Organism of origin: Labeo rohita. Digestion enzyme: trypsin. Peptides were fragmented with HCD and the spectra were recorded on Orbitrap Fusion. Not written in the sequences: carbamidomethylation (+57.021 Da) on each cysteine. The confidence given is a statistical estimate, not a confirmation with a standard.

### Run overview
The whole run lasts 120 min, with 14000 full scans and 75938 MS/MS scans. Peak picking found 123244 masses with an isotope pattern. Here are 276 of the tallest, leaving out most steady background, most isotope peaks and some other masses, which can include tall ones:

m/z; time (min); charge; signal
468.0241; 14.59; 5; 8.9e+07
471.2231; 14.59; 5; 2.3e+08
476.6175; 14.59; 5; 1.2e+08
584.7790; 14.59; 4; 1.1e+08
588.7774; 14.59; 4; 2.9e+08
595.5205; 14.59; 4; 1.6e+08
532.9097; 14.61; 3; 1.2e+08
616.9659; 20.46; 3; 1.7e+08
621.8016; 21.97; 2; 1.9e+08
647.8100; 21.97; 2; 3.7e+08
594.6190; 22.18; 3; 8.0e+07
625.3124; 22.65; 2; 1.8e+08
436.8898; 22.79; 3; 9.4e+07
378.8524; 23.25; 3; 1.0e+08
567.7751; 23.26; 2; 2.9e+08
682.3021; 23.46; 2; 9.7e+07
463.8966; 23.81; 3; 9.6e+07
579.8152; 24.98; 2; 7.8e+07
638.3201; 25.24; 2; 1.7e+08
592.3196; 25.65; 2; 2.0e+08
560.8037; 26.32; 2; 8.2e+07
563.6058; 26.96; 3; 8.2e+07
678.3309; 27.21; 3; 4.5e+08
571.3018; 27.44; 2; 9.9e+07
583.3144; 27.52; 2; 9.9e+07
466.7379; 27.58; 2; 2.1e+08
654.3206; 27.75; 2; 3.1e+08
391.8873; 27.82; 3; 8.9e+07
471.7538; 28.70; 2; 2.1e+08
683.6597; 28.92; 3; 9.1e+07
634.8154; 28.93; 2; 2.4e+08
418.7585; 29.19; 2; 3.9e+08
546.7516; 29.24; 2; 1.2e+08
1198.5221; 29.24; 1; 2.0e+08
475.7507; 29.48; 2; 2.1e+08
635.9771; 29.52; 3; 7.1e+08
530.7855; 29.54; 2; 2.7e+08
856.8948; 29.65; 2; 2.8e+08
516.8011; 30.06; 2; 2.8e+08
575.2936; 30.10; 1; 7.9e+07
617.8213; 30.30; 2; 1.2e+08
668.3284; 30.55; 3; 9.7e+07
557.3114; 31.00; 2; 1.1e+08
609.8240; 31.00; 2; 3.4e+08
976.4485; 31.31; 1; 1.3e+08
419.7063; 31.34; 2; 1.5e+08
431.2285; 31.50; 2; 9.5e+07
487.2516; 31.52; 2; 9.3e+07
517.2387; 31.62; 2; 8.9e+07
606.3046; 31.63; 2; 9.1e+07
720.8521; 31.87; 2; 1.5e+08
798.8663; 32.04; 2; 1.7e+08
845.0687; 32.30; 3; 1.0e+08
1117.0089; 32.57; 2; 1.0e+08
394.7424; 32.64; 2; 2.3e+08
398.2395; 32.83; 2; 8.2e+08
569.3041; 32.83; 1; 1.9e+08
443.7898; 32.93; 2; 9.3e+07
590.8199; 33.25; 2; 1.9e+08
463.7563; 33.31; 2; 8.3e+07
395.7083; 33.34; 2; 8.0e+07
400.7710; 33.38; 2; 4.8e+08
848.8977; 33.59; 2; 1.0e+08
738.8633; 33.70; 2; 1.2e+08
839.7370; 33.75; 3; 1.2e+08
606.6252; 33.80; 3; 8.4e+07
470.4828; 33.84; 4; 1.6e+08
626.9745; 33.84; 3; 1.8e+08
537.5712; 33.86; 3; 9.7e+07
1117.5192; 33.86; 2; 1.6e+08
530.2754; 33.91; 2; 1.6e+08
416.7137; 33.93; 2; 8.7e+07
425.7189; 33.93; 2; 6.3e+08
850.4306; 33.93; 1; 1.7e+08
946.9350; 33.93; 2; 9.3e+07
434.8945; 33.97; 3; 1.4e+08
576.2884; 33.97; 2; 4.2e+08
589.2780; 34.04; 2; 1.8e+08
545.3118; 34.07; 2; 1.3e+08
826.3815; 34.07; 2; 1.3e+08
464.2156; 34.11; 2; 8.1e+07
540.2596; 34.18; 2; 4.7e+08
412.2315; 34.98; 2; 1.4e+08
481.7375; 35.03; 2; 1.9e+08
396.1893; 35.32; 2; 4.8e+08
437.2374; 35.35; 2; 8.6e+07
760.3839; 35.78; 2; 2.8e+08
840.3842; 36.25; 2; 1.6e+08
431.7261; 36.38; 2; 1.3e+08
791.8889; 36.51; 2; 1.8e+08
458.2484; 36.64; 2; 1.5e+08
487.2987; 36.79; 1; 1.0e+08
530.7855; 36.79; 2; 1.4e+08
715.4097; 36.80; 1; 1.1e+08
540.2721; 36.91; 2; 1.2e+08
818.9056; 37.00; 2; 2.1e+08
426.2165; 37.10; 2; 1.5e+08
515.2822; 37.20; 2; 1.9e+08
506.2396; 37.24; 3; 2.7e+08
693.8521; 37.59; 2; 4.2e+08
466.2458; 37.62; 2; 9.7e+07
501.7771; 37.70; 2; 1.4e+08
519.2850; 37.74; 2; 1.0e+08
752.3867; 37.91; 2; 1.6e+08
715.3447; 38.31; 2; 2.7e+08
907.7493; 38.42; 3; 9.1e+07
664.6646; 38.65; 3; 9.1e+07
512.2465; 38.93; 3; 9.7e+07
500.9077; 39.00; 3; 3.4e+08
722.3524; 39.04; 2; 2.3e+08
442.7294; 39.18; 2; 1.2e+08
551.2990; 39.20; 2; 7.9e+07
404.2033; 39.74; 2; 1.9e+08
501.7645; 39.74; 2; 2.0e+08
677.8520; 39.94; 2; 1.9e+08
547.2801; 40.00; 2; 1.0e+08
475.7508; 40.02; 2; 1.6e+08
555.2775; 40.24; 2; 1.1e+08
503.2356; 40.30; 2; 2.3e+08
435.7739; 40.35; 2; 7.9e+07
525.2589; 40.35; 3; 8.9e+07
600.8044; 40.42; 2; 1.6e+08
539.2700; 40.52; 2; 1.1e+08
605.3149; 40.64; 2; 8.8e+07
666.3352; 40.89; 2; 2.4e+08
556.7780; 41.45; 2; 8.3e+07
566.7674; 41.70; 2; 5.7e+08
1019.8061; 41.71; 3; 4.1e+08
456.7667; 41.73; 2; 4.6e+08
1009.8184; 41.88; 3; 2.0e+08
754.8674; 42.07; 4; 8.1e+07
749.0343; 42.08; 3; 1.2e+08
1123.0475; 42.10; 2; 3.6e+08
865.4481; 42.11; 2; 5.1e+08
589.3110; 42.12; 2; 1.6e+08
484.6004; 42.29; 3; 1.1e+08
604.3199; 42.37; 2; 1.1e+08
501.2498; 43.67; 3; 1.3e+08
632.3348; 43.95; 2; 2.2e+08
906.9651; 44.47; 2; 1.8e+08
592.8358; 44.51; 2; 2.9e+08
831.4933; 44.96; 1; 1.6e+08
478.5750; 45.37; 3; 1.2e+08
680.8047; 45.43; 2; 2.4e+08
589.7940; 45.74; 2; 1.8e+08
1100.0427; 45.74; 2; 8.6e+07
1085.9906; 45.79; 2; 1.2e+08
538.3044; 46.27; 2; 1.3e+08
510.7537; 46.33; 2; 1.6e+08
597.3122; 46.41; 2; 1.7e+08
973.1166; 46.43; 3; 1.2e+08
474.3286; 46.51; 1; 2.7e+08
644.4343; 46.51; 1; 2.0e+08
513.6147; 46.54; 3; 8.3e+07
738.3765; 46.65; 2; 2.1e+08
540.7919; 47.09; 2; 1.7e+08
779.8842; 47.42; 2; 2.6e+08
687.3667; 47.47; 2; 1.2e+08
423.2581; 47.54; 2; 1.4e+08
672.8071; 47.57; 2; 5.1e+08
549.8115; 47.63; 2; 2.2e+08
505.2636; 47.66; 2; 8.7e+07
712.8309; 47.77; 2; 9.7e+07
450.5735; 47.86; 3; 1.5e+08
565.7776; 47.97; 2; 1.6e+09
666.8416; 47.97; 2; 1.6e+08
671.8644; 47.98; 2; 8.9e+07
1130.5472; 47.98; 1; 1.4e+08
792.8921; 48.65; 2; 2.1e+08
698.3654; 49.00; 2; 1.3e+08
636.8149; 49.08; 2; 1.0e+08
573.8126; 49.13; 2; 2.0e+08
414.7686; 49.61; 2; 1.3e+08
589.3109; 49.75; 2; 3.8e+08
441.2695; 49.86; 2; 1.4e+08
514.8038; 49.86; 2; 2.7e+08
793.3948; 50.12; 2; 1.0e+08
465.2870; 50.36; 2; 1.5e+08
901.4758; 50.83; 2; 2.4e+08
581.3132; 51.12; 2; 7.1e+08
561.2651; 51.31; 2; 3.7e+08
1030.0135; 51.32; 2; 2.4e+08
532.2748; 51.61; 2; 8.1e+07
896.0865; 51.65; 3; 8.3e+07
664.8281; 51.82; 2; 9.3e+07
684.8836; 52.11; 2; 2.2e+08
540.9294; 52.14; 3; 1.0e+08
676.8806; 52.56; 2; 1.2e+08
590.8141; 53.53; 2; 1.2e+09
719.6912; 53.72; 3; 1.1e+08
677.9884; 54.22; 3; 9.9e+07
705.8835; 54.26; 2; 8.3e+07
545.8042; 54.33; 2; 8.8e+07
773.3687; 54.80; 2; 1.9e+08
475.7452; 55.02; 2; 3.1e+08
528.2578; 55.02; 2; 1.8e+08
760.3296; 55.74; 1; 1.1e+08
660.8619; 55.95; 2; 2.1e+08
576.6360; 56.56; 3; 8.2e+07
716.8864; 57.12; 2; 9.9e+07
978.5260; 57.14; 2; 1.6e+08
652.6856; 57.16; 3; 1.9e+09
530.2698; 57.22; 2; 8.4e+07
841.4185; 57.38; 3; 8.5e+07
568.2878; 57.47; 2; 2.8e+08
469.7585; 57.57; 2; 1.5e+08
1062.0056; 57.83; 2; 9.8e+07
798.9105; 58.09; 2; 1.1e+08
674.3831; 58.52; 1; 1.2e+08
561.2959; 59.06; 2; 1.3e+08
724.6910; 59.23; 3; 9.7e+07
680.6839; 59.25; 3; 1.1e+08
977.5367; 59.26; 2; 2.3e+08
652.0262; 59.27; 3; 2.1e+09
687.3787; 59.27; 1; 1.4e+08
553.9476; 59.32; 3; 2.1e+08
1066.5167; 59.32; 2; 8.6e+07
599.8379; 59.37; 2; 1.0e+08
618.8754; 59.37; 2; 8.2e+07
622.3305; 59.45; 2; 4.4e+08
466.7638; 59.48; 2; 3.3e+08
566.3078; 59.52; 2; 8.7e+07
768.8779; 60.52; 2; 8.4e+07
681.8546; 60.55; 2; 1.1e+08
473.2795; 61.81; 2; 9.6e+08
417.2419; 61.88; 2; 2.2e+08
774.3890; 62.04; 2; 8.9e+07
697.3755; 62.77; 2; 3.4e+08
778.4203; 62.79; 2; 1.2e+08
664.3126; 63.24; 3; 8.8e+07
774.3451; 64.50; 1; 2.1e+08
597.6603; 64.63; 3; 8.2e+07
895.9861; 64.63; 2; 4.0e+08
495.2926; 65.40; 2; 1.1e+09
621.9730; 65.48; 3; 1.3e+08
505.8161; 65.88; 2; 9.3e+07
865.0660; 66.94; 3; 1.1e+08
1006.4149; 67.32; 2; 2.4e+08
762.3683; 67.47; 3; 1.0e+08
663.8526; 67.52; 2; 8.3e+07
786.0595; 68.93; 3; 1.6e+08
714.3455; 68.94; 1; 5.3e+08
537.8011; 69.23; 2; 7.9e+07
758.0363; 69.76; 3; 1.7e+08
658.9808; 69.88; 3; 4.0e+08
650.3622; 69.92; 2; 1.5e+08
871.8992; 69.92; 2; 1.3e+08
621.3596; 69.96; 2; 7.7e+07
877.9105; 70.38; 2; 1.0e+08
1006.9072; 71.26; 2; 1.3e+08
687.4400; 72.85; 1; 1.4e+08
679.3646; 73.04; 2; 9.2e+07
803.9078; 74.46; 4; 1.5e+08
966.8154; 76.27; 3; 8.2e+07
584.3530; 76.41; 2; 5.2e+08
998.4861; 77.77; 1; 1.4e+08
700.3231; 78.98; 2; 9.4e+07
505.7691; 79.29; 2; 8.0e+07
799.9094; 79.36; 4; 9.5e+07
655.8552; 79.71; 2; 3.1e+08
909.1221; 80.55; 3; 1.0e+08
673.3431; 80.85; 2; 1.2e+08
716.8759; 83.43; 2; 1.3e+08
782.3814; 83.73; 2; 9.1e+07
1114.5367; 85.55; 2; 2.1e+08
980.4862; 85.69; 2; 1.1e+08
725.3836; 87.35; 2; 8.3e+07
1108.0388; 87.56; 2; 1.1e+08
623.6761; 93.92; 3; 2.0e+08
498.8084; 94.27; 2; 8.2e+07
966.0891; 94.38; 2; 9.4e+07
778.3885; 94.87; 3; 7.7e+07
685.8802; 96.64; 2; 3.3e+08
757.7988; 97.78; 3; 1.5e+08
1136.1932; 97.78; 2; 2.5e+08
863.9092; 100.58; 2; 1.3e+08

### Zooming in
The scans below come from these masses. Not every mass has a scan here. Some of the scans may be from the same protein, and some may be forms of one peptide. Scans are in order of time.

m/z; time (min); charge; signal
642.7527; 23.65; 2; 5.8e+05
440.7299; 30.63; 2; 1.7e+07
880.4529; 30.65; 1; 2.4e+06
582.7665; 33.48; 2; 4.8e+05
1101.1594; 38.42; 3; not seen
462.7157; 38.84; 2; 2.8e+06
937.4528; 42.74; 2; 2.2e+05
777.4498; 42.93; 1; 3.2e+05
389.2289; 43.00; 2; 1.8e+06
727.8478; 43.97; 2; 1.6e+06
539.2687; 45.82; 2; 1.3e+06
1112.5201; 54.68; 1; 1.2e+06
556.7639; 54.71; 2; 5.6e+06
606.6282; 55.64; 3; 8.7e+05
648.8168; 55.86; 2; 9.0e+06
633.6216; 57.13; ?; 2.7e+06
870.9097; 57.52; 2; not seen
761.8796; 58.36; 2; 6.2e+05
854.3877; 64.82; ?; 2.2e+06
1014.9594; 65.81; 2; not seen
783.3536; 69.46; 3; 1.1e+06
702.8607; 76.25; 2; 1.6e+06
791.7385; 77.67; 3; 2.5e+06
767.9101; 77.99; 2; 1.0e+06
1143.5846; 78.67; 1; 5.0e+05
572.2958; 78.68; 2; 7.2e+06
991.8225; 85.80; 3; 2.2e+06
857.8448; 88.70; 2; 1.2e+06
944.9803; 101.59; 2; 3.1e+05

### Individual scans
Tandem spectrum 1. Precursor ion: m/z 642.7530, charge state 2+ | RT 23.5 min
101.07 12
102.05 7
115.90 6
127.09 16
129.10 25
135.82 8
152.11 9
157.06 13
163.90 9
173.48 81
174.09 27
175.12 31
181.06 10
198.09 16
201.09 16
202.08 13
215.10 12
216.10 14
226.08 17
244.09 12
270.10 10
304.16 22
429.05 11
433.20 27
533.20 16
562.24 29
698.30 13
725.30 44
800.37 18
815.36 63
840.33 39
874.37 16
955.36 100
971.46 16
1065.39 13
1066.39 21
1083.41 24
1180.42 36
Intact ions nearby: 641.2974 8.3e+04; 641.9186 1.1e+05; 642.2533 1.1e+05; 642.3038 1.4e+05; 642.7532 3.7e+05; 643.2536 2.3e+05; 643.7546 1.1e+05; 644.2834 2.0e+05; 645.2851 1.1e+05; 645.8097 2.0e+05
Annotation:
| m/z | ion |
|---|---|
| 175.12 | y1 |
| 304.16 | y2 |
| 433.20 | y3 |
| 562.24 | y4 |
| 725.30 | y5 |
| 840.33 | y6 |
| 955.36 | y7 |
| 1083.41 | y8 |
| 202.08 | b2 |
| 1065.39 | y8-H2O |
| 1066.39 | y8-NH3 |
| 533.20 | y8-H2O^2+ |
| 174.09 | a2 |
| 198.09 | internal SQ-H2O |
| 216.10 | internal SQ |
| 244.09 | internal QD |
| 101.07 | imm Q |
| 102.05 | imm E |
Assignment: NSQDDYEEER
How sure: 0.99

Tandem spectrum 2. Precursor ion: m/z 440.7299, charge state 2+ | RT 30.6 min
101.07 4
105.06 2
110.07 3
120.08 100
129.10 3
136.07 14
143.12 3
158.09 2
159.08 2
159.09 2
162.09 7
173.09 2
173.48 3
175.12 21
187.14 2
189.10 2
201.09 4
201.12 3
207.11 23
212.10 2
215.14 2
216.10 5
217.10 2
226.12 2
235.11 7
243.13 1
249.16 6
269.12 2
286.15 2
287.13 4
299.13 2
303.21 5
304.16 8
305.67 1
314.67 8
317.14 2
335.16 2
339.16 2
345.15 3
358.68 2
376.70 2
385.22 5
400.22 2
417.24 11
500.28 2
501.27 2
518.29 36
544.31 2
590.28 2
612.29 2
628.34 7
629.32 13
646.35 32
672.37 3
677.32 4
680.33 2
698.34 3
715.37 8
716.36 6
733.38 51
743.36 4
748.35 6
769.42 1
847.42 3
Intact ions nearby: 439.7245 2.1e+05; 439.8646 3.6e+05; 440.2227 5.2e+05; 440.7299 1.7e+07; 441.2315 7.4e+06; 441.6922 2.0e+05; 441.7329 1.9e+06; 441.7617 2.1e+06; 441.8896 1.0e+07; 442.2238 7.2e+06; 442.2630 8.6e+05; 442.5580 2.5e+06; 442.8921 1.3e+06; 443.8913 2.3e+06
Annotation:
| m/z | ion |
|---|---|
| 175.12 | y1 |
| 304.16 | y2 |
| 417.24 | y3 |
| 518.29 | y4 |
| 646.35 | y5 |
| 733.38 | y6 |
| 235.11 | b2 |
| 158.09 | y1-NH3 |
| 286.15 | y2-H2O |
| 287.13 | y2-NH3 |
| 400.22 | y3-NH3 |
| 500.28 | y4-H2O |
| 501.27 | y4-NH3 |
| 628.34 | y5-H2O |
| 629.32 | y5-NH3 |
| 314.67 | y5-H2O^2+ |
| 715.37 | y6-H2O |
| 716.36 | y6-NH3 |
| 358.68 | y6-NH3^2+ |
| 217.10 | b2-H2O |
| 345.15 | b3-H2O |
| 207.11 | a2 |
| 187.14 | internal TL-CO |
| 215.14 | internal TL |
| 216.10 | internal SQ |
| 243.13 | internal LE |
| 299.13 | internal SQT-H2O |
| 317.14 | internal SQT |
| 101.07 | imm Q |
| 120.08 | imm F |
Assignment: FSQTLER
How sure: 0.99

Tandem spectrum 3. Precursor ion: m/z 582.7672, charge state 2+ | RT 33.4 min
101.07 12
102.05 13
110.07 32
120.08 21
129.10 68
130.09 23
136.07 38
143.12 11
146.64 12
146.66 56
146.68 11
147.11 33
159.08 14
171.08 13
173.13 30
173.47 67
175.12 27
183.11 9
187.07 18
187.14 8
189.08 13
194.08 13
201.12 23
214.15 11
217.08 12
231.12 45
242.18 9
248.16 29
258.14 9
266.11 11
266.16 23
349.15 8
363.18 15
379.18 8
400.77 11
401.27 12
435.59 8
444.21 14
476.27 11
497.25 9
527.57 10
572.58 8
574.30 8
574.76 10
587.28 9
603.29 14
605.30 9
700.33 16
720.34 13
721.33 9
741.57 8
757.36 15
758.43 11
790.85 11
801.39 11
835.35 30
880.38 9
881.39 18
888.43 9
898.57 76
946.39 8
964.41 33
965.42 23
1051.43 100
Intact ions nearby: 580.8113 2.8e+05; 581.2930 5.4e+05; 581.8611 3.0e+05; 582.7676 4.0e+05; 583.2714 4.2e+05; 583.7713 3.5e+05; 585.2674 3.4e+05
Annotation:
| m/z | ion |
|---|---|
| 147.11 | y1 |
| 248.16 | y2 |
| 363.18 | y3 |
| 476.27 | y4 |
| 605.30 | y5 |
| 720.34 | y6 |
| 835.35 | y7 |
| 964.41 | y8 |
| 1051.43 | y9 |
| 201.12 | b2 |
| 129.10 | y1-H2O |
| 130.09 | y1-NH3 |
| 946.39 | y8-H2O |
| 183.11 | b2-H2O |
| 173.13 | a2 |
| 102.05 | imm E |
Assignment: ISEDDEIDTK
How sure: 0.99

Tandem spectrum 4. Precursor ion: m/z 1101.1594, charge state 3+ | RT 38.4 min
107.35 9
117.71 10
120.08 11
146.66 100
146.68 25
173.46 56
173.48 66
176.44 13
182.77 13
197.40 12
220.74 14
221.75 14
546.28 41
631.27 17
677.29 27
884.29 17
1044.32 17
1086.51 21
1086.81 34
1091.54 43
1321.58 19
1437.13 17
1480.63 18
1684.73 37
Annotation: none made
Assignment: no reliable match

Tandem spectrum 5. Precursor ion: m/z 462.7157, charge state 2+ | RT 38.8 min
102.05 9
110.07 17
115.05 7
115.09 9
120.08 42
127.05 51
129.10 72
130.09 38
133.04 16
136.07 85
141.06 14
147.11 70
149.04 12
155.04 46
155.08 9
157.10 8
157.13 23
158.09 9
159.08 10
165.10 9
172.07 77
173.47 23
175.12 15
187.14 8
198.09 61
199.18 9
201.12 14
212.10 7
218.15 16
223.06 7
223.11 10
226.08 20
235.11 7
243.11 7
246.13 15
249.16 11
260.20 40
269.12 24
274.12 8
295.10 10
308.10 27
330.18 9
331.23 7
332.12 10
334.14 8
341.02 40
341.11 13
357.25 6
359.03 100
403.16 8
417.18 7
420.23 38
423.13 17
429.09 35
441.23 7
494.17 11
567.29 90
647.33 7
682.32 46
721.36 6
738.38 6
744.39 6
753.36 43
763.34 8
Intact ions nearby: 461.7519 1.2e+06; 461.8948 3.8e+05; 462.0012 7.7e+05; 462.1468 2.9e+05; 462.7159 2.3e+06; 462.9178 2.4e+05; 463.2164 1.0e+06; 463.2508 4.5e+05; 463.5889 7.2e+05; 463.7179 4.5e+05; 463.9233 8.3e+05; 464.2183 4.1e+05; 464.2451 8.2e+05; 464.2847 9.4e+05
Annotation:
| m/z | ion |
|---|---|
| 147.11 | y1 |
| 260.20 | y2 |
| 420.23 | y3 |
| 567.29 | y4 |
| 682.32 | y5 |
| 753.36 | y6 |
| 172.07 | b2 |
| 243.11 | b3 |
| 129.10 | y1-H2O |
| 130.09 | y1-NH3 |
| 155.04 | b2-NH3 |
| 226.08 | b3-NH3 |
| 341.11 | b4-NH3 |
| 334.14 | internal ADF |
| 423.13 | internal DFC |
| 494.17 | internal ADFC |
| 120.08 | imm F |
| 133.04 | imm C(cam) |
Assignment: GNADFCIK
How sure: 0.99

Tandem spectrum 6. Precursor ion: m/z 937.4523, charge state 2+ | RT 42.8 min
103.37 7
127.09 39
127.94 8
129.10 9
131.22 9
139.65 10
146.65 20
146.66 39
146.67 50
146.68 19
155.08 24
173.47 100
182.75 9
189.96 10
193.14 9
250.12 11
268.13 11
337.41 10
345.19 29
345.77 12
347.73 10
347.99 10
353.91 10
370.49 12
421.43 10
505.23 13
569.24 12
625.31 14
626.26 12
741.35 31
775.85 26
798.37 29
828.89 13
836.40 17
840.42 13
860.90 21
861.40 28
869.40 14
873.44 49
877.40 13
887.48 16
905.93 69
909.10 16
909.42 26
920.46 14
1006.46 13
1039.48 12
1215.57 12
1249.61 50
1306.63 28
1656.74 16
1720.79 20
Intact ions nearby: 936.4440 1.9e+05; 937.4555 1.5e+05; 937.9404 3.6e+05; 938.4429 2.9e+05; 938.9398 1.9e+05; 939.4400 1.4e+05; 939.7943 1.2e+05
Annotation: none made
Assignment: no confident match

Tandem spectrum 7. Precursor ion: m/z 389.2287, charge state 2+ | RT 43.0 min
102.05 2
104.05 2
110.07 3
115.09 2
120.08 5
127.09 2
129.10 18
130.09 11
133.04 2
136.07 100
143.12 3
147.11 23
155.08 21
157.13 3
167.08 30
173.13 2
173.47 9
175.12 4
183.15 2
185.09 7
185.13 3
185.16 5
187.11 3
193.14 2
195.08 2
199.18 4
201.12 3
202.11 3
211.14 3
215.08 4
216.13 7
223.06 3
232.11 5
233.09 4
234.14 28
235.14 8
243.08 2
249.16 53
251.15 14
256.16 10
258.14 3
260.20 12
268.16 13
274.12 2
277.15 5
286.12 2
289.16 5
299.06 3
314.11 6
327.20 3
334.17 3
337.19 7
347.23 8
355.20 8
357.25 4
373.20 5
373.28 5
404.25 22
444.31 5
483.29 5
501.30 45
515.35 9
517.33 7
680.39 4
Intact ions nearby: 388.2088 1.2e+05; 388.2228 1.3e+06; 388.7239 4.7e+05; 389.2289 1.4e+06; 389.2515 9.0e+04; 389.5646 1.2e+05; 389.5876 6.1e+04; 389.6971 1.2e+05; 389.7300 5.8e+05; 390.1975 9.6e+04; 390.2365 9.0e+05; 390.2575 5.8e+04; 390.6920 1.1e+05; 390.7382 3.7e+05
Annotation:
| m/z | ion |
|---|---|
| 147.11 | y1 |
| 234.14 | y2 |
| 347.23 | y3 |
| 404.25 | y4 |
| 501.30 | y5 |
| 251.15 | y5^2+ |
| 277.15 | b2 |
| 129.10 | y1-H2O |
| 130.09 | y1-NH3 |
| 216.13 | y2-H2O |
| 483.29 | y5-H2O |
| 249.16 | a2 |
| 127.09 | internal PG-CO |
| 155.08 | internal PG |
| 173.13 | internal LS-CO |
| 183.15 | internal LP-CO |
| 201.12 | internal LS |
| 211.14 | internal LP |
| 258.14 | internal GLS |
| 268.16 | internal LPG |
| 355.20 | internal PGLS |
| 136.07 | imm Y |
Assignment: YLPGLSK
How sure: 0.99

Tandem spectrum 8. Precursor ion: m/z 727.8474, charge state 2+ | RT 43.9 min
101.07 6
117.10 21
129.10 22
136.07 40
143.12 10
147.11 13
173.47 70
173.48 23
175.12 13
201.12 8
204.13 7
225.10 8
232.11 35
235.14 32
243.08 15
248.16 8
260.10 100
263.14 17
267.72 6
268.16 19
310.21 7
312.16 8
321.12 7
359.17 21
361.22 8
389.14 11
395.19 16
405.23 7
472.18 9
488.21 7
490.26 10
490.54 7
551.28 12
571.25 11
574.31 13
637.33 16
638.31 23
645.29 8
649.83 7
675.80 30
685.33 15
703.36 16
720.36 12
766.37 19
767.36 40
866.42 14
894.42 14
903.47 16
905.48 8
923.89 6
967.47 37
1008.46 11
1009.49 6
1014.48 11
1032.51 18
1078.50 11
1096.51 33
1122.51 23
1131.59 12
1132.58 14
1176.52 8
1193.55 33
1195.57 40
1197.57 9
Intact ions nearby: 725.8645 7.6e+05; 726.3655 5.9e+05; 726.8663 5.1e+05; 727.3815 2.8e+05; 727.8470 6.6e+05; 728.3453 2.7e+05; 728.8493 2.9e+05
Annotation:
| m/z | ion |
|---|---|
| 147.11 | y1 |
| 248.16 | y2 |
| 395.19 | y3 |
| 551.28 | y5 |
| 638.31 | y6 |
| 767.36 | y7 |
| 866.42 | y8 |
| 967.47 | y9 |
| 1096.51 | y10 |
| 1195.57 | y11 |
| 260.10 | b2 |
| 359.17 | b3 |
| 488.21 | b4 |
| 129.10 | y1-H2O |
| 703.36 | y7-CH4SO |
| 903.47 | y9-CH4SO |
| 1032.51 | y10-CH4SO |
| 1078.50 | y10-H2O |
| 1131.59 | y11-CH4SO |
| 571.25 | b5-H2O |
| 232.11 | a2 |
| 389.14 | internal CVE |
Assignment: VCVETVESGVM(+15.99)TK
How sure: 0.99

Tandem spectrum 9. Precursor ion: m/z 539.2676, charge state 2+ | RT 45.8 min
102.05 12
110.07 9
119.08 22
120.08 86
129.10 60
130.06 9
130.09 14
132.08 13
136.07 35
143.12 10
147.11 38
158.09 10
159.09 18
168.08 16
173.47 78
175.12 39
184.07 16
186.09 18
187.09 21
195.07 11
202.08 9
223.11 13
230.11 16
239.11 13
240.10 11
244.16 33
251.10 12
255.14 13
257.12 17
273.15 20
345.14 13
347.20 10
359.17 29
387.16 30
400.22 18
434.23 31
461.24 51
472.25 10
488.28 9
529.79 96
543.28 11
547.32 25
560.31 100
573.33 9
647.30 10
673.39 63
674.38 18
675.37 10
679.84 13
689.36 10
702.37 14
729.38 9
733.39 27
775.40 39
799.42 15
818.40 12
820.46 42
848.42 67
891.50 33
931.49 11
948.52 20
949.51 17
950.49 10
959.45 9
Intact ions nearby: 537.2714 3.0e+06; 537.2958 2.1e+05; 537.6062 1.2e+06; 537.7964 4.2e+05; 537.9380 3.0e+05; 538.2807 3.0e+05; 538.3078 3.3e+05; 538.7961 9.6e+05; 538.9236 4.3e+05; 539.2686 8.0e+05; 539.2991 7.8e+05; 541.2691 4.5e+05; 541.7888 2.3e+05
Annotation:
| m/z | ion |
|---|---|
| 175.12 | y1 |
| 347.20 | y3 |
| 434.23 | y4 |
| 547.32 | y5 |
| 733.39 | y6 |
| 848.42 | y7 |
| 230.11 | b2 |
| 345.14 | b3 |
| 158.09 | y1-NH3 |
| 959.45 | y8-NH3 |
| 159.09 | imm W |
Assignment: TQDWISTAR
How sure: 0.99
Likely interfering peptide: QGAFLVNTAR (2+), giving b2 186.09, b3 257.12, y4 461.24, y5 560.31, y6 673.39, y7 820.46, y8 891.50, y9 948.52

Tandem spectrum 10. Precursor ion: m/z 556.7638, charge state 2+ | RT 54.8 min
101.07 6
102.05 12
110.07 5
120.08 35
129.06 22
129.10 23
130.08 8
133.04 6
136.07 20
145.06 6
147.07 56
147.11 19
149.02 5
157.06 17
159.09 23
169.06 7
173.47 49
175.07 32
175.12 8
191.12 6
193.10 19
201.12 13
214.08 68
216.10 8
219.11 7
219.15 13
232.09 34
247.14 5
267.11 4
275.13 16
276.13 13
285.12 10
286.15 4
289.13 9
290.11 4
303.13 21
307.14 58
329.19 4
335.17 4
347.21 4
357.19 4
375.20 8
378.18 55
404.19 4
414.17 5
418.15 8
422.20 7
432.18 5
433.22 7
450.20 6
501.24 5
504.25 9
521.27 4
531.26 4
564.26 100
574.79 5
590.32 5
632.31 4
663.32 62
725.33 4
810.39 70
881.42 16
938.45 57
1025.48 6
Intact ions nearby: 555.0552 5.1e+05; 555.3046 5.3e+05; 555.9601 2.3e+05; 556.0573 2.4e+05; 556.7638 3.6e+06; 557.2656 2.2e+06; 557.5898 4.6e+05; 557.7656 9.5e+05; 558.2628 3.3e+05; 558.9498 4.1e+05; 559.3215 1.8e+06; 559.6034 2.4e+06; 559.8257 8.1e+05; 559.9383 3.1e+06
Annotation:
| m/z | ion |
|---|---|
| 147.11 | y1 |
| 307.14 | y2 |
| 378.18 | y3 |
| 564.26 | y4 |
| 663.32 | y5 |
| 810.39 | y6 |
| 881.42 | y7 |
| 938.45 | y8 |
| 1025.48 | y9 |
| 175.07 | b2 |
| 232.09 | b3 |
| 303.13 | b4 |
| 450.20 | b5 |
| 129.10 | y1-H2O |
| 130.08 | y1-NH3 |
| 289.13 | y2-H2O |
| 290.11 | y2-NH3 |
| 157.06 | b2-H2O |
| 214.08 | b3-H2O |
| 285.12 | b4-H2O |
| 432.18 | b5-H2O |
| 147.07 | a2 |
| 275.13 | a4 |
| 422.20 | a5 |
| 101.07 | internal GA-CO |
| 129.06 | internal GA |
| 145.06 | internal SG |
| 191.12 | internal AF-CO |
| 216.10 | internal SGA |
| 219.11 | internal AF |
| 219.15 | internal FV-CO |
| 247.14 | internal FV |
| 276.13 | internal GAF |
| 286.15 | internal VW |
| 357.19 | internal VWA |
| 375.20 | internal GAFV |
| 418.15 | internal WAC |
| 433.22 | internal FVW |
| 504.25 | internal AFVW |
| 120.08 | imm F |
| 133.04 | imm C(cam) |
| 159.09 | imm W |
Assignment: SSGAFVWACK
How sure: 0.99

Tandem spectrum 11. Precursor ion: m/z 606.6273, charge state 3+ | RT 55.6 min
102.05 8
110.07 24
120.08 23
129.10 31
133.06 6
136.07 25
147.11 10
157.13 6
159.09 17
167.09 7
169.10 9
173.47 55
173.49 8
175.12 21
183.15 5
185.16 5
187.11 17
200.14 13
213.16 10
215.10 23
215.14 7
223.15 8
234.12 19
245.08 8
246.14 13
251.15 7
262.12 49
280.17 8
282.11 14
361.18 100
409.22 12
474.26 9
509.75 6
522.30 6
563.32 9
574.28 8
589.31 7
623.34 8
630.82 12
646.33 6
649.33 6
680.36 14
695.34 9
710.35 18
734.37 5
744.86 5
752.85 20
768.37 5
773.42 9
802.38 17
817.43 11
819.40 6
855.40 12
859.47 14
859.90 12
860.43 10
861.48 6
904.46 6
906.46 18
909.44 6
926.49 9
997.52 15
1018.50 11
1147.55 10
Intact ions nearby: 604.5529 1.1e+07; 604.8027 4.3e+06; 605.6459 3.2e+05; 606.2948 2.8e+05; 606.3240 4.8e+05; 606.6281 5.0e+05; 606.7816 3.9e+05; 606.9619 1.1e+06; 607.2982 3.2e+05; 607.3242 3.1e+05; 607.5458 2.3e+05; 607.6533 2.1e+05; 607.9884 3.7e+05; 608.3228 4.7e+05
Annotation:
| m/z | ion |
|---|---|
| 175.12 | y1 |
| 623.34 | y5 |
| 680.36 | y6 |
| 817.43 | y7 |
| 409.22 | y7^2+ |
| 904.46 | y8 |
| 1018.50 | y9 |
| 509.75 | y9^2+ |
| 1147.55 | y10 |
| 574.28 | y10^2+ |
| 630.82 | y11^2+ |
| 695.34 | y12^2+ |
| 752.85 | y13^2+ |
| 802.38 | y14^2+ |
| 859.90 | y15^2+ |
| 215.10 | b2 |
| 187.11 | a2 |
| 102.05 | imm E |
| 110.07 | imm H |
| 136.07 | imm Y |
Assignment: VDVDELENSHGATYIR
How sure: 0.99

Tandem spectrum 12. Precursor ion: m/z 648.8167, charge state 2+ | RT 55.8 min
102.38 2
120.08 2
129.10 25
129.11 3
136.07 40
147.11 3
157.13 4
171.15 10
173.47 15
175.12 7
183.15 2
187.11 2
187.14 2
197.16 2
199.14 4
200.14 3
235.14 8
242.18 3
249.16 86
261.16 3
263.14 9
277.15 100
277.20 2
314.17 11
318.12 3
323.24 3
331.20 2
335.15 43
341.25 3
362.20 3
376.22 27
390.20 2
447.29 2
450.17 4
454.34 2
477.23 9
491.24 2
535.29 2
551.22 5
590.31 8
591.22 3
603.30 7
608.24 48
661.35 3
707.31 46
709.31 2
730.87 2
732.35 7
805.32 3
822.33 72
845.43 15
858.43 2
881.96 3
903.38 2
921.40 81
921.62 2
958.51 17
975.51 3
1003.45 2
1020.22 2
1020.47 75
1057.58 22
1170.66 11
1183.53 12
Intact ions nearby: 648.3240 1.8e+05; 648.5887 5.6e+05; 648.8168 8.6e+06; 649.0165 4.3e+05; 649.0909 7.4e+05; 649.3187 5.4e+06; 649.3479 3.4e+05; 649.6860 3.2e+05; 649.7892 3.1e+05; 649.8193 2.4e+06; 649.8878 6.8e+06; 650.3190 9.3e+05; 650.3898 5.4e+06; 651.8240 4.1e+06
Annotation: none made
Assignment: none found

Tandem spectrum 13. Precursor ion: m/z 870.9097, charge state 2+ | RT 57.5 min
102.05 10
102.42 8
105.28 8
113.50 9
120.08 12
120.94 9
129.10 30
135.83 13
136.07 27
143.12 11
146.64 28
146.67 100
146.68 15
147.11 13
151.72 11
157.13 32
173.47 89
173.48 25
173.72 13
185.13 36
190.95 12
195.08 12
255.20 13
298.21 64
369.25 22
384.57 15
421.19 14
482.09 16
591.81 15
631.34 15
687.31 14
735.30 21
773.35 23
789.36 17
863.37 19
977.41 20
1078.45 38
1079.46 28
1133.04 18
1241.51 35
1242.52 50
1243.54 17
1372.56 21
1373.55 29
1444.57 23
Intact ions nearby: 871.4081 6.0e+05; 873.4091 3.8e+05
Annotation:
| m/z | ion |
|---|---|
| 147.11 | y1 |
| 421.19 | y3 |
| 735.30 | y6 |
| 863.37 | y7 |
| 977.41 | y8 |
| 1078.45 | y9 |
| 1241.51 | y10 |
| 1372.56 | y11 |
| 185.13 | b2 |
| 298.21 | b3 |
| 369.25 | b4 |
| 129.10 | y1-H2O |
| 157.13 | a2 |
| 136.07 | imm Y |
| 1242.52 | y10 13C |
Assignment: ALLAMYTNQADQCNK
How sure: 0.99

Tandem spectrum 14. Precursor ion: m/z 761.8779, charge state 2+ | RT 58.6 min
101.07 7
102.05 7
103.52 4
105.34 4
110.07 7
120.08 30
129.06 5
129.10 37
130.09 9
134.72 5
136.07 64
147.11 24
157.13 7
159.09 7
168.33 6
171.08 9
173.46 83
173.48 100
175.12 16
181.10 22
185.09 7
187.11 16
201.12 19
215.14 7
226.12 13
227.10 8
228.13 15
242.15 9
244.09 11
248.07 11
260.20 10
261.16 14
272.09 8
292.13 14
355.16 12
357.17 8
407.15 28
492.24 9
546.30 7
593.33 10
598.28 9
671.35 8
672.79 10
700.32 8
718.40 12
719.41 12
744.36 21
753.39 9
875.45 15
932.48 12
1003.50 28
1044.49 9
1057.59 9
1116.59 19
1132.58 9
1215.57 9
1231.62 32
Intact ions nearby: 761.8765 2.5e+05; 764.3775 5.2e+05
Annotation:
| m/z | ion |
|---|---|
| 175.12 | y1 |
| 546.30 | y5 |
| 875.45 | y8 |
| 1003.50 | y9 |
| 1116.59 | y10 |
| 1231.62 | y11 |
| 292.13 | b2 |
| 407.15 | b3 |
| 357.17 | internal QDL |
| 101.07 | imm Q |
| 136.07 | imm Y |
Assignment: YQDLQDTLTAAQR
How sure: 0.95

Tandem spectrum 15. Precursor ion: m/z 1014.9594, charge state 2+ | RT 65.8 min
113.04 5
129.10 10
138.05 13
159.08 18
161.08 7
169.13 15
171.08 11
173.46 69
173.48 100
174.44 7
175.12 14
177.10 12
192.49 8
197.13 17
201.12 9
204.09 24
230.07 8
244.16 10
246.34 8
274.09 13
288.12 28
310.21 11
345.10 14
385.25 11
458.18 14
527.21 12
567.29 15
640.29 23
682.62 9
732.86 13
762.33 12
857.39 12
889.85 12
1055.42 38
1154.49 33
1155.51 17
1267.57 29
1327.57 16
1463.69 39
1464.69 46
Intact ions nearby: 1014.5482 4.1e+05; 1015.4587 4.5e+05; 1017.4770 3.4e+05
Annotation:
| m/z | ion |
|---|---|
| 175.12 | y1 |
| 567.29 | y4 |
| 1055.42 | y8 |
| 1154.49 | y9 |
| 1267.57 | y10 |
| 1463.69 | y12 |
| 159.08 | b2 |
| 288.12 | b3 |
| 762.33 | b7 |
| 857.39 | b8-H2O |
| 310.21 | internal PVL |
| 1464.69 | y12 13C |
Assignment: TGEYDPVLVEDEDTQYR
How sure: 0.99

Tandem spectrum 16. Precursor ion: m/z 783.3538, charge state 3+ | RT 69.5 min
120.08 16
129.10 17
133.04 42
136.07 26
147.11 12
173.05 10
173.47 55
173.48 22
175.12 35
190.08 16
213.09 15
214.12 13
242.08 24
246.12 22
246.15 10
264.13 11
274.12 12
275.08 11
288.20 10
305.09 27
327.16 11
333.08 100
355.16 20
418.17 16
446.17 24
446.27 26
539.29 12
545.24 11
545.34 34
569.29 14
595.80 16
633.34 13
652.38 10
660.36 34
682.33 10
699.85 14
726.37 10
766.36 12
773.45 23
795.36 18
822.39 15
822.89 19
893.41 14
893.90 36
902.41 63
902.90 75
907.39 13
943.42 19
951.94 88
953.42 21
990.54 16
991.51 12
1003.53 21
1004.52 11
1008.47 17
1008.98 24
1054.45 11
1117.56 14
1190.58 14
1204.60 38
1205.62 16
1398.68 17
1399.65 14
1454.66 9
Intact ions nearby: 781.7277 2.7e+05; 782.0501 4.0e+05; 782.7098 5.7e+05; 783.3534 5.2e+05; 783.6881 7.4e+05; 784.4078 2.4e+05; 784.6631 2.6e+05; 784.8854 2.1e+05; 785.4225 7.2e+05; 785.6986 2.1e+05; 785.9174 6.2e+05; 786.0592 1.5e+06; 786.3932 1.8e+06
Annotation:
| m/z | ion |
|---|---|
| 175.12 | y1 |
| 288.20 | y2 |
| 446.27 | y4 |
| 545.34 | y5 |
| 660.36 | y6 |
| 773.45 | y7 |
| 1003.53 | y9 |
| 1204.60 | y11 |
| 1398.68 | y13 |
| 699.85 | y13^2+ |
| 822.39 | y15^2+ |
| 902.41 | y16^2+ |
| 951.94 | y17^2+ |
| 1008.47 | y18^2+ |
| 173.05 | b2 |
| 333.08 | b3 |
| 446.17 | b4 |
| 545.24 | b5 |
| 893.41 | y16-H2O^2+ |
| 893.90 | y16-NH3^2+ |
| 943.42 | y17-NH3^2+ |
| 305.09 | a3 |
| 418.17 | a4 |
| 246.12 | internal CI-CO |
| 274.12 | internal CI |
| 275.08 | internal CN |
| 133.04 | imm C(cam) |
| 822.89 | y15^2+ 13C |
| 902.90 | y16^2+ 13C |
| 1008.98 | y18^2+ 13C |
Assignment: N(+0.98)GCIVCNMGHSNTEIDVASLR
How sure: 0.95

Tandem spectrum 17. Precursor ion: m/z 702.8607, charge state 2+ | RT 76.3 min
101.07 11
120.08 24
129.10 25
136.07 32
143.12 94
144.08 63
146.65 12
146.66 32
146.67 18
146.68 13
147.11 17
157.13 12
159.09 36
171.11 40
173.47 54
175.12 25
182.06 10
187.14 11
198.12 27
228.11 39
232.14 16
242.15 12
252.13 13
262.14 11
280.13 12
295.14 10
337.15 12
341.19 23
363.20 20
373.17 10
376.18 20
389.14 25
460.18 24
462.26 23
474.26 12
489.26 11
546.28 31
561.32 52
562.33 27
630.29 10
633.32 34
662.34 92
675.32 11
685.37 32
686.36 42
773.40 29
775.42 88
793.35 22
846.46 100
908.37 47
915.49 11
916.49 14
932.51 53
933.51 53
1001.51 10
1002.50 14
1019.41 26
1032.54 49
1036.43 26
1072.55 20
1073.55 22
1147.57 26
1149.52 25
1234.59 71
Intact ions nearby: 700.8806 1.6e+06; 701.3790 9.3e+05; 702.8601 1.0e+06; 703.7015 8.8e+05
Annotation:
| m/z | ion |
|---|---|
| 175.12 | y1 |
| 232.14 | y2 |
| 474.26 | y4 |
| 662.34 | y6 |
| 775.42 | y7 |
| 846.46 | y8 |
| 1032.54 | y9 |
| 1147.57 | y10 |
| 1234.59 | y11 |
| 171.11 | b2 |
| 373.17 | b4 |
| 630.29 | b6 |
| 143.12 | a2 |
| 389.14 | internal SDW |
| 460.18 | internal SDWA |
| 159.09 | imm W |
Assignment: AVSDWAITSLEGR
How sure: 0.99
Likely interfering peptide: KTESIDVLDAVGSNIVVSTR (3+), giving y3 363.20, y4 462.26, b7 773.40, y9 932.51, b9 1001.51, b10 1072.55

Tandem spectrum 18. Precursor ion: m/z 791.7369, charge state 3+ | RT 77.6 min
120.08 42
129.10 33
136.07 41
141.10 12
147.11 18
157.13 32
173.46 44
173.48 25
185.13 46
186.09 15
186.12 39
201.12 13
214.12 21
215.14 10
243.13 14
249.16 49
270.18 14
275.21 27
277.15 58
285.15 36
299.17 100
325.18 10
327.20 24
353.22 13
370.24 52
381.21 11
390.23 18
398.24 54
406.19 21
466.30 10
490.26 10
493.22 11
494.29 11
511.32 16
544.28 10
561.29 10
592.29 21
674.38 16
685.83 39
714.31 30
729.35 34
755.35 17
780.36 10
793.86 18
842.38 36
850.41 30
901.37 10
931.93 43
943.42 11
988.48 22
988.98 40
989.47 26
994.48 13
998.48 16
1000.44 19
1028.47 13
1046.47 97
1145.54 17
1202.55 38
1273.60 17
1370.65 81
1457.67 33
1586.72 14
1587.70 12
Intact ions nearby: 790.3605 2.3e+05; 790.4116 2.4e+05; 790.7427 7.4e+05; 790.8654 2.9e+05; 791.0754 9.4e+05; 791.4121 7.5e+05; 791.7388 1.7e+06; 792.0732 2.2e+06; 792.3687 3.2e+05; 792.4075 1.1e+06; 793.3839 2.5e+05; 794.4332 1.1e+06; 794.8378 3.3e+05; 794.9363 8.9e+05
Annotation:
| m/z | ion |
|---|---|
| 147.11 | y1 |
| 275.21 | y2 |
| 390.23 | y3 |
| 592.29 | y5 |
| 755.35 | y6 |
| 842.38 | y7 |
| 1046.47 | y9 |
| 1145.54 | y10 |
| 1273.60 | y12 |
| 1370.65 | y13 |
| 685.83 | y13^2+ |
| 1457.67 | y14 |
| 729.35 | y14^2+ |
| 1586.72 | y15 |
| 793.86 | y15^2+ |
| 850.41 | y16^2+ |
| 931.93 | y17^2+ |
| 988.48 | y18^2+ |
| 185.13 | b2 |
| 299.17 | b3 |
| 398.24 | b4 |
| 511.32 | b5 |
| 674.38 | b6 |
| 129.10 | y1-H2O |
| 381.21 | b4-NH3 |
| 494.29 | b5-NH3 |
| 157.13 | a2 |
| 370.24 | a4 |
| 186.09 | internal AN |
| 186.12 | internal NV-CO |
| 214.12 | internal NV |
| 215.14 | internal LE-CO |
| 243.13 | internal LE |
| 249.16 | internal LY-CO |
| 277.15 | internal LY |
| 285.15 | internal ANV |
| 325.18 | internal PAGV |
| 327.20 | internal NVL |
| 406.19 | internal YLE |
| 490.26 | internal NVLY |
| 493.22 | internal YLES |
| 120.08 | imm F |
| 136.07 | imm Y |
| 988.98 | y18^2+ 13C |
Assignment: IANVLYLESPAGVGFSYSDDKK
How sure: 0.99

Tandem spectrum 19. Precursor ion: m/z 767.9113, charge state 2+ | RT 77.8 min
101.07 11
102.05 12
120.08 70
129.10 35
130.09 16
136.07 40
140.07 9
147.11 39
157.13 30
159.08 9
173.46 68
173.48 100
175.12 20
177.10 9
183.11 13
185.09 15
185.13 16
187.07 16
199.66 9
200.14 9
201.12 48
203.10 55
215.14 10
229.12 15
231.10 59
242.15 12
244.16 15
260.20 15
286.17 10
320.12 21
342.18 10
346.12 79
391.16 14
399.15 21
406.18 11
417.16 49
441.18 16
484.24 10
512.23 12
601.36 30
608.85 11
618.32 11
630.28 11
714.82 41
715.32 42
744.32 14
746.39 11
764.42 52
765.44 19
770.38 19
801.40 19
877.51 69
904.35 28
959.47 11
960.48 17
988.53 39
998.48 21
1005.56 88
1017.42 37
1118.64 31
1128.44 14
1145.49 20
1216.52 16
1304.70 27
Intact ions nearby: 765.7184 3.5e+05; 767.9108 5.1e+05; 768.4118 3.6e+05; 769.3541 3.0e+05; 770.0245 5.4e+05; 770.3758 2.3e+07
Annotation:
| m/z | ion |
|---|---|
| 147.11 | y1 |
| 260.20 | y2 |
| 601.36 | y5 |
| 764.42 | y6 |
| 877.51 | y7 |
| 1005.56 | y8 |
| 1118.64 | y9 |
| 1304.70 | y11 |
| 231.10 | b2 |
| 346.12 | b3 |
| 417.16 | b4 |
| 129.10 | y1-H2O |
| 130.09 | y1-NH3 |
| 988.53 | y8-NH3 |
| 399.15 | b4-H2O |
| 512.23 | b5-H2O |
| 203.10 | a2 |
| 157.13 | internal AL-CO |
| 159.08 | internal DA-CO |
| 185.13 | internal AL |
| 187.07 | internal DA |
| 242.15 | internal LQ |
| 342.18 | internal NQV |
| 101.07 | imm Q |
| 102.05 | imm E |
| 136.07 | imm Y |
Assignment: TEDALQLYNQVIK
How sure: 0.99

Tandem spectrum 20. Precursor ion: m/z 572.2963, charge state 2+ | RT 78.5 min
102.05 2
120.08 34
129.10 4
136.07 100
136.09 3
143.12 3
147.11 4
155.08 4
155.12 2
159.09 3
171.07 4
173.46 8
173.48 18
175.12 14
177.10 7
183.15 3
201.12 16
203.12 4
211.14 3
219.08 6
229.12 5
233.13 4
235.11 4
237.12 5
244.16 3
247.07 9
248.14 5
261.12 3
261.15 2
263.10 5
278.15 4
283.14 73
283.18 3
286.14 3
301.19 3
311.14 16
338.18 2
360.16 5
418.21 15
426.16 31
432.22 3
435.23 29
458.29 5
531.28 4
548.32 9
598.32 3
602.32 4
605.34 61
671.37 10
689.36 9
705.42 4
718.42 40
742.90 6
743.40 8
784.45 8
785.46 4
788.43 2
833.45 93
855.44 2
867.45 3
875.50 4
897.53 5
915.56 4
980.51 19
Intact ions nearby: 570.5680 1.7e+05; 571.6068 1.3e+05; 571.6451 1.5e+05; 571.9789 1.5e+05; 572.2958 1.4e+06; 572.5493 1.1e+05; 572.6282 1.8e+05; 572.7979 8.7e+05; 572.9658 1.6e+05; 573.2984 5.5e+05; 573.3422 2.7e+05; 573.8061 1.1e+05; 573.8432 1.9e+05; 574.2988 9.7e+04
Annotation:
| m/z | ion |
|---|---|
| 175.12 | y1 |
| 338.18 | y2 |
| 435.23 | y3 |
| 548.32 | y4 |
| 605.34 | y5 |
| 718.42 | y6 |
| 833.45 | y7 |
| 980.51 | y8 |
| 311.14 | b2 |
| 426.16 | b3 |
| 418.21 | y3-NH3 |
| 531.28 | y4-NH3 |
| 283.14 | a2 |
| 183.15 | internal LP-CO |
| 211.14 | internal LP |
| 235.11 | internal FD-CO |
| 263.10 | internal FD |
| 286.14 | internal DLG |
| 120.08 | imm F |
| 136.07 | imm Y |
Assignment: YFDLGLPYR
How sure: 0.99
Likely interfering peptide: EVINAAMAQVSAVAEGR (3+), giving b2 229.12, y4 432.22, b6 598.32, y6 602.32, y7 689.36, y8 788.43

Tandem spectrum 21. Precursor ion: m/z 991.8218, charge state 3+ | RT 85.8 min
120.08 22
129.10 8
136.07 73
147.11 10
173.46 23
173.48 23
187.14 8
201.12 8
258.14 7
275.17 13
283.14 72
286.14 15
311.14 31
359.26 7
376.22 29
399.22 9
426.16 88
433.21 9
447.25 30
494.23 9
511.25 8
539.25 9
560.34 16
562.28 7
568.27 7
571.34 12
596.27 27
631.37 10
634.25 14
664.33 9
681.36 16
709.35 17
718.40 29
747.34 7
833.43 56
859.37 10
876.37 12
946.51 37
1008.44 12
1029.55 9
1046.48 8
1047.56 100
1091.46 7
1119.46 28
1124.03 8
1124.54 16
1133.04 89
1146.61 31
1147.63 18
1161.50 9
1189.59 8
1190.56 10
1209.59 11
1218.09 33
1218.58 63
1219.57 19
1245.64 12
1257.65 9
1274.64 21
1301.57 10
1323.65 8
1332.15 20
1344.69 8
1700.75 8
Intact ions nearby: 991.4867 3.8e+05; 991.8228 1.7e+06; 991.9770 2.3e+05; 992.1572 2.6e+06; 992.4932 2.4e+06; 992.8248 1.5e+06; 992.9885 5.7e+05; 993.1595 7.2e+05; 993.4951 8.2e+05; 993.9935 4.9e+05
Annotation:
| m/z | ion |
|---|---|
| 147.11 | y1 |
| 275.17 | y2 |
| 376.22 | y3 |
| 447.25 | y4 |
| 560.34 | y5 |
| 631.37 | y6 |
| 718.40 | y7 |
| 833.43 | y8 |
| 946.51 | y9 |
| 1047.56 | y10 |
| 1133.04 | y20^2+ |
| 1189.59 | y21^2+ |
| 1218.09 | y22^2+ |
| 1274.64 | y23^2+ |
| 1332.15 | y24^2+ |
| 311.14 | b2 |
| 426.16 | b3 |
| 596.27 | b5 |
| 709.35 | b6 |
| 129.10 | y1-H2O |
| 258.14 | y2-NH3 |
| 1029.55 | y10-H2O |
| 1124.03 | y20-H2O^2+ |
| 1124.54 | y20-NH3^2+ |
| 1209.59 | y22-NH3^2+ |
| 1323.65 | y24-NH3^2+ |
| 283.14 | a2 |
| 568.27 | a5 |
| 681.36 | a6 |
| 201.12 | internal VT |
| 286.14 | internal DLG |
| 399.22 | internal DLGL |
| 433.21 | internal FDLG |
| 120.08 | imm F |
| 136.07 | imm Y |
Assignment: YFDLGLPYRDQTDDQVTIDSALATQK
How sure: 0.99

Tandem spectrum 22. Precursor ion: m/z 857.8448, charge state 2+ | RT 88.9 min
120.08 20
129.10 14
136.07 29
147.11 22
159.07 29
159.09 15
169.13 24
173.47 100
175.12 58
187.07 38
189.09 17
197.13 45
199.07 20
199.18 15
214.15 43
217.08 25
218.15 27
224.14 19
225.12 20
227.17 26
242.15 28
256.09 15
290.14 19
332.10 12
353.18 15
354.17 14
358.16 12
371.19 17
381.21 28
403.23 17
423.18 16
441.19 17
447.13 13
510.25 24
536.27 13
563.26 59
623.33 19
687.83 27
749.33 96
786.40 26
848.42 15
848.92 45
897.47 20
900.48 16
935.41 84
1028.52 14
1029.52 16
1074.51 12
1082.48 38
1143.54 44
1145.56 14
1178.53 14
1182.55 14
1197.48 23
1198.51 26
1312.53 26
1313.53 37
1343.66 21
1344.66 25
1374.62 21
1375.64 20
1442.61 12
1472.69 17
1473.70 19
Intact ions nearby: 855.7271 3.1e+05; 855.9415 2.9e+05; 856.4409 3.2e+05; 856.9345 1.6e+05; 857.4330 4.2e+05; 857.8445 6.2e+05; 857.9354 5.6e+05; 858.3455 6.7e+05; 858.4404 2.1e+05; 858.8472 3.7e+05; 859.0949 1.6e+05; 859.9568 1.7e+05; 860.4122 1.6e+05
Annotation:
| m/z | ion |
|---|---|
| 175.12 | y1 |
| 290.14 | y2 |
| 403.23 | y3 |
| 563.26 | y4 |
| 749.33 | y5 |
| 935.41 | y6 |
| 1082.48 | y7 |
| 1312.53 | y9 |
| 187.07 | b2 |
| 256.09 | b3-H2O |
| 159.07 | a2 |
| 332.10 | internal SED |
| 447.13 | internal SEDD |
| 120.08 | imm F |
| 159.09 | imm W |
| 1313.53 | y9 13C |
Assignment: GESEDDFWWCIDR
How sure: 0.99
Likely interfering peptide: QLESIDELYLEYAK (2+), giving y1 147.11, y2 218.15, b2 242.15, b3 371.19, y3 381.21, y4 510.25, y5 623.33, y6 786.40, y8 1028.52, y9 1143.54, y11 1343.66

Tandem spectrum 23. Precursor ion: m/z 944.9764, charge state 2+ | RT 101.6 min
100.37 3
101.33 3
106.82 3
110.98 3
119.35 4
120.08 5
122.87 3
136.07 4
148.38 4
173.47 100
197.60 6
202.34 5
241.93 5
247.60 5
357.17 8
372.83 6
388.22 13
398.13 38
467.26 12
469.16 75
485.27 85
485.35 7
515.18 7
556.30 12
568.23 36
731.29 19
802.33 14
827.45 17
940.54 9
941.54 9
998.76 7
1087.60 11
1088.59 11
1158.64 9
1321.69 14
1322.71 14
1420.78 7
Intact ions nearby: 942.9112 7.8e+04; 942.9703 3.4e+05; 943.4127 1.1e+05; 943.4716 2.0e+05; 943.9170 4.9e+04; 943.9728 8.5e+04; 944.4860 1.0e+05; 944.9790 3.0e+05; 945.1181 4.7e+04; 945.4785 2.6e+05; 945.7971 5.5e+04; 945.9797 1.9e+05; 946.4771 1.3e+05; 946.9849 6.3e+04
Annotation: none made
Assignment: no confident match

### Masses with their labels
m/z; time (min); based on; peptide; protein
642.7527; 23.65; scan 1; NSQDDYEEER; Signal recognition particle subunit SRP72 (A0ABQ8M2N1)
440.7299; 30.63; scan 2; FSQTLER; isocitrate dehydrogenase (NADP(+)) (A0A498LB05)
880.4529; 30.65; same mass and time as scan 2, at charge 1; FSQTLER; isocitrate dehydrogenase (NADP(+)) (A0A498LB05)
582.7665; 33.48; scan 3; ISEDDEIDTK; Astrocytic phosphoprotein PEA-15 (A0A498NPD4)
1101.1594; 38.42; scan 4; unassigned; -
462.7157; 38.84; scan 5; GNADFCIK; Adenosylhomocysteinase (A0A498NZY4)
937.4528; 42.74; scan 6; unassigned; -
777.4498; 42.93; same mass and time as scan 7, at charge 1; YLPGLSK; Carboxypeptidase (A0A498L5Q4)
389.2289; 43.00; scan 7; YLPGLSK; Carboxypeptidase (A0A498L5Q4)
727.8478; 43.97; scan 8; VCVETVESGVM(+15.99)TK; isocitrate dehydrogenase (NADP(+)) (A0A498LB05)
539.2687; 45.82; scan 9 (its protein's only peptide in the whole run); TQDWISTAR; Endoplasmic reticulum membrane protein complex subunit 7 (A0A498M745) (rests on one peptide)
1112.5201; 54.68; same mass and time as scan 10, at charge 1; SSGAFVWACK; isocitrate dehydrogenase (NADP(+)) (A0A498LB05)
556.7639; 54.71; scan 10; SSGAFVWACK; isocitrate dehydrogenase (NADP(+)) (A0A498LB05)
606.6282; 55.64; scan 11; VDVDELENSHGATYIR; Signal recognition particle subunit SRP72 (A0ABQ8M2N1)
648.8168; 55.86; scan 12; unassigned; -
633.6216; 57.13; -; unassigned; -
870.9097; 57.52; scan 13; ALLAMYTNQADQCNK; Signal recognition particle subunit SRP72 (A0ABQ8M2N1)
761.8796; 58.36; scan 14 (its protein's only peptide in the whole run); YQDLQDTLTAAQR; Bis(5'-nucleosyl)-tetraphosphatase [asymmetrical] (A0A498M1G4) (rests on one peptide)
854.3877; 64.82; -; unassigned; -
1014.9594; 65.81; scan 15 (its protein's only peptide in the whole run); TGEYDPVLVEDEDTQYR; Endoplasmic reticulum membrane protein complex subunit 7 (A0A498LFX5) (rests on one peptide)
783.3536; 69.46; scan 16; N(+0.98)GCIVCNMGHSNTEIDVASLR; Adenosylhomocysteinase (A0A498NZY4)
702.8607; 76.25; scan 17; AVSDWAITSLEGR; Nicalin (A0A498NME5)
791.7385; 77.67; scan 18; IANVLYLESPAGVGFSYSDDKK; Carboxypeptidase (A0A498L5Q4)
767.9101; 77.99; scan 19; TEDALQLYNQVIK; Signal recognition particle subunit SRP72 (A0ABQ8M2N1)
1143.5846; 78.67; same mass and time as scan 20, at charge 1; YFDLGLPYR; isocitrate dehydrogenase (NADP(+)) (A0A498LB05)
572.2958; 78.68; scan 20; YFDLGLPYR; isocitrate dehydrogenase (NADP(+)) (A0A498LB05)
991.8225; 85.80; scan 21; YFDLGLPYRDQTDDQVTIDSALATQK; isocitrate dehydrogenase (NADP(+)) (A0A498LB05)
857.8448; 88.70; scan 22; GESEDDFWWCIDR; Adenosylhomocysteinase (A0A498NZY4)
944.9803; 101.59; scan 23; unassigned; -

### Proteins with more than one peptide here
- Scans 1, 11, 13 and 19: 4 peptides of Signal recognition particle subunit SRP72 (H4Q32_021229, A0ABQ8M2N1). These scans cover residues 135-144, 288-300, 357-371 and 562-577 of its 715 residues.
- Scans 2, 8, 10, 20 and 21: 5 peptides of isocitrate dehydrogenase (NADP(+)) (ROHU_006959, A0A498LB05). These scans cover residues 520-545, 739-748 and 833-852 of its 890 residues.
- Scans 5, 16 and 22: 3 peptides of Adenosylhomocysteinase (ROHU_002035, A0A498NZY4). These scans cover residues 77-84, 178-190 and 366-386 of its 506 residues.
- Scans 7 and 18: 2 peptides of Carboxypeptidase (ROHU_028009, A0A498L5Q4). These scans cover residues 26-32 and 109-130 of its 471 residues.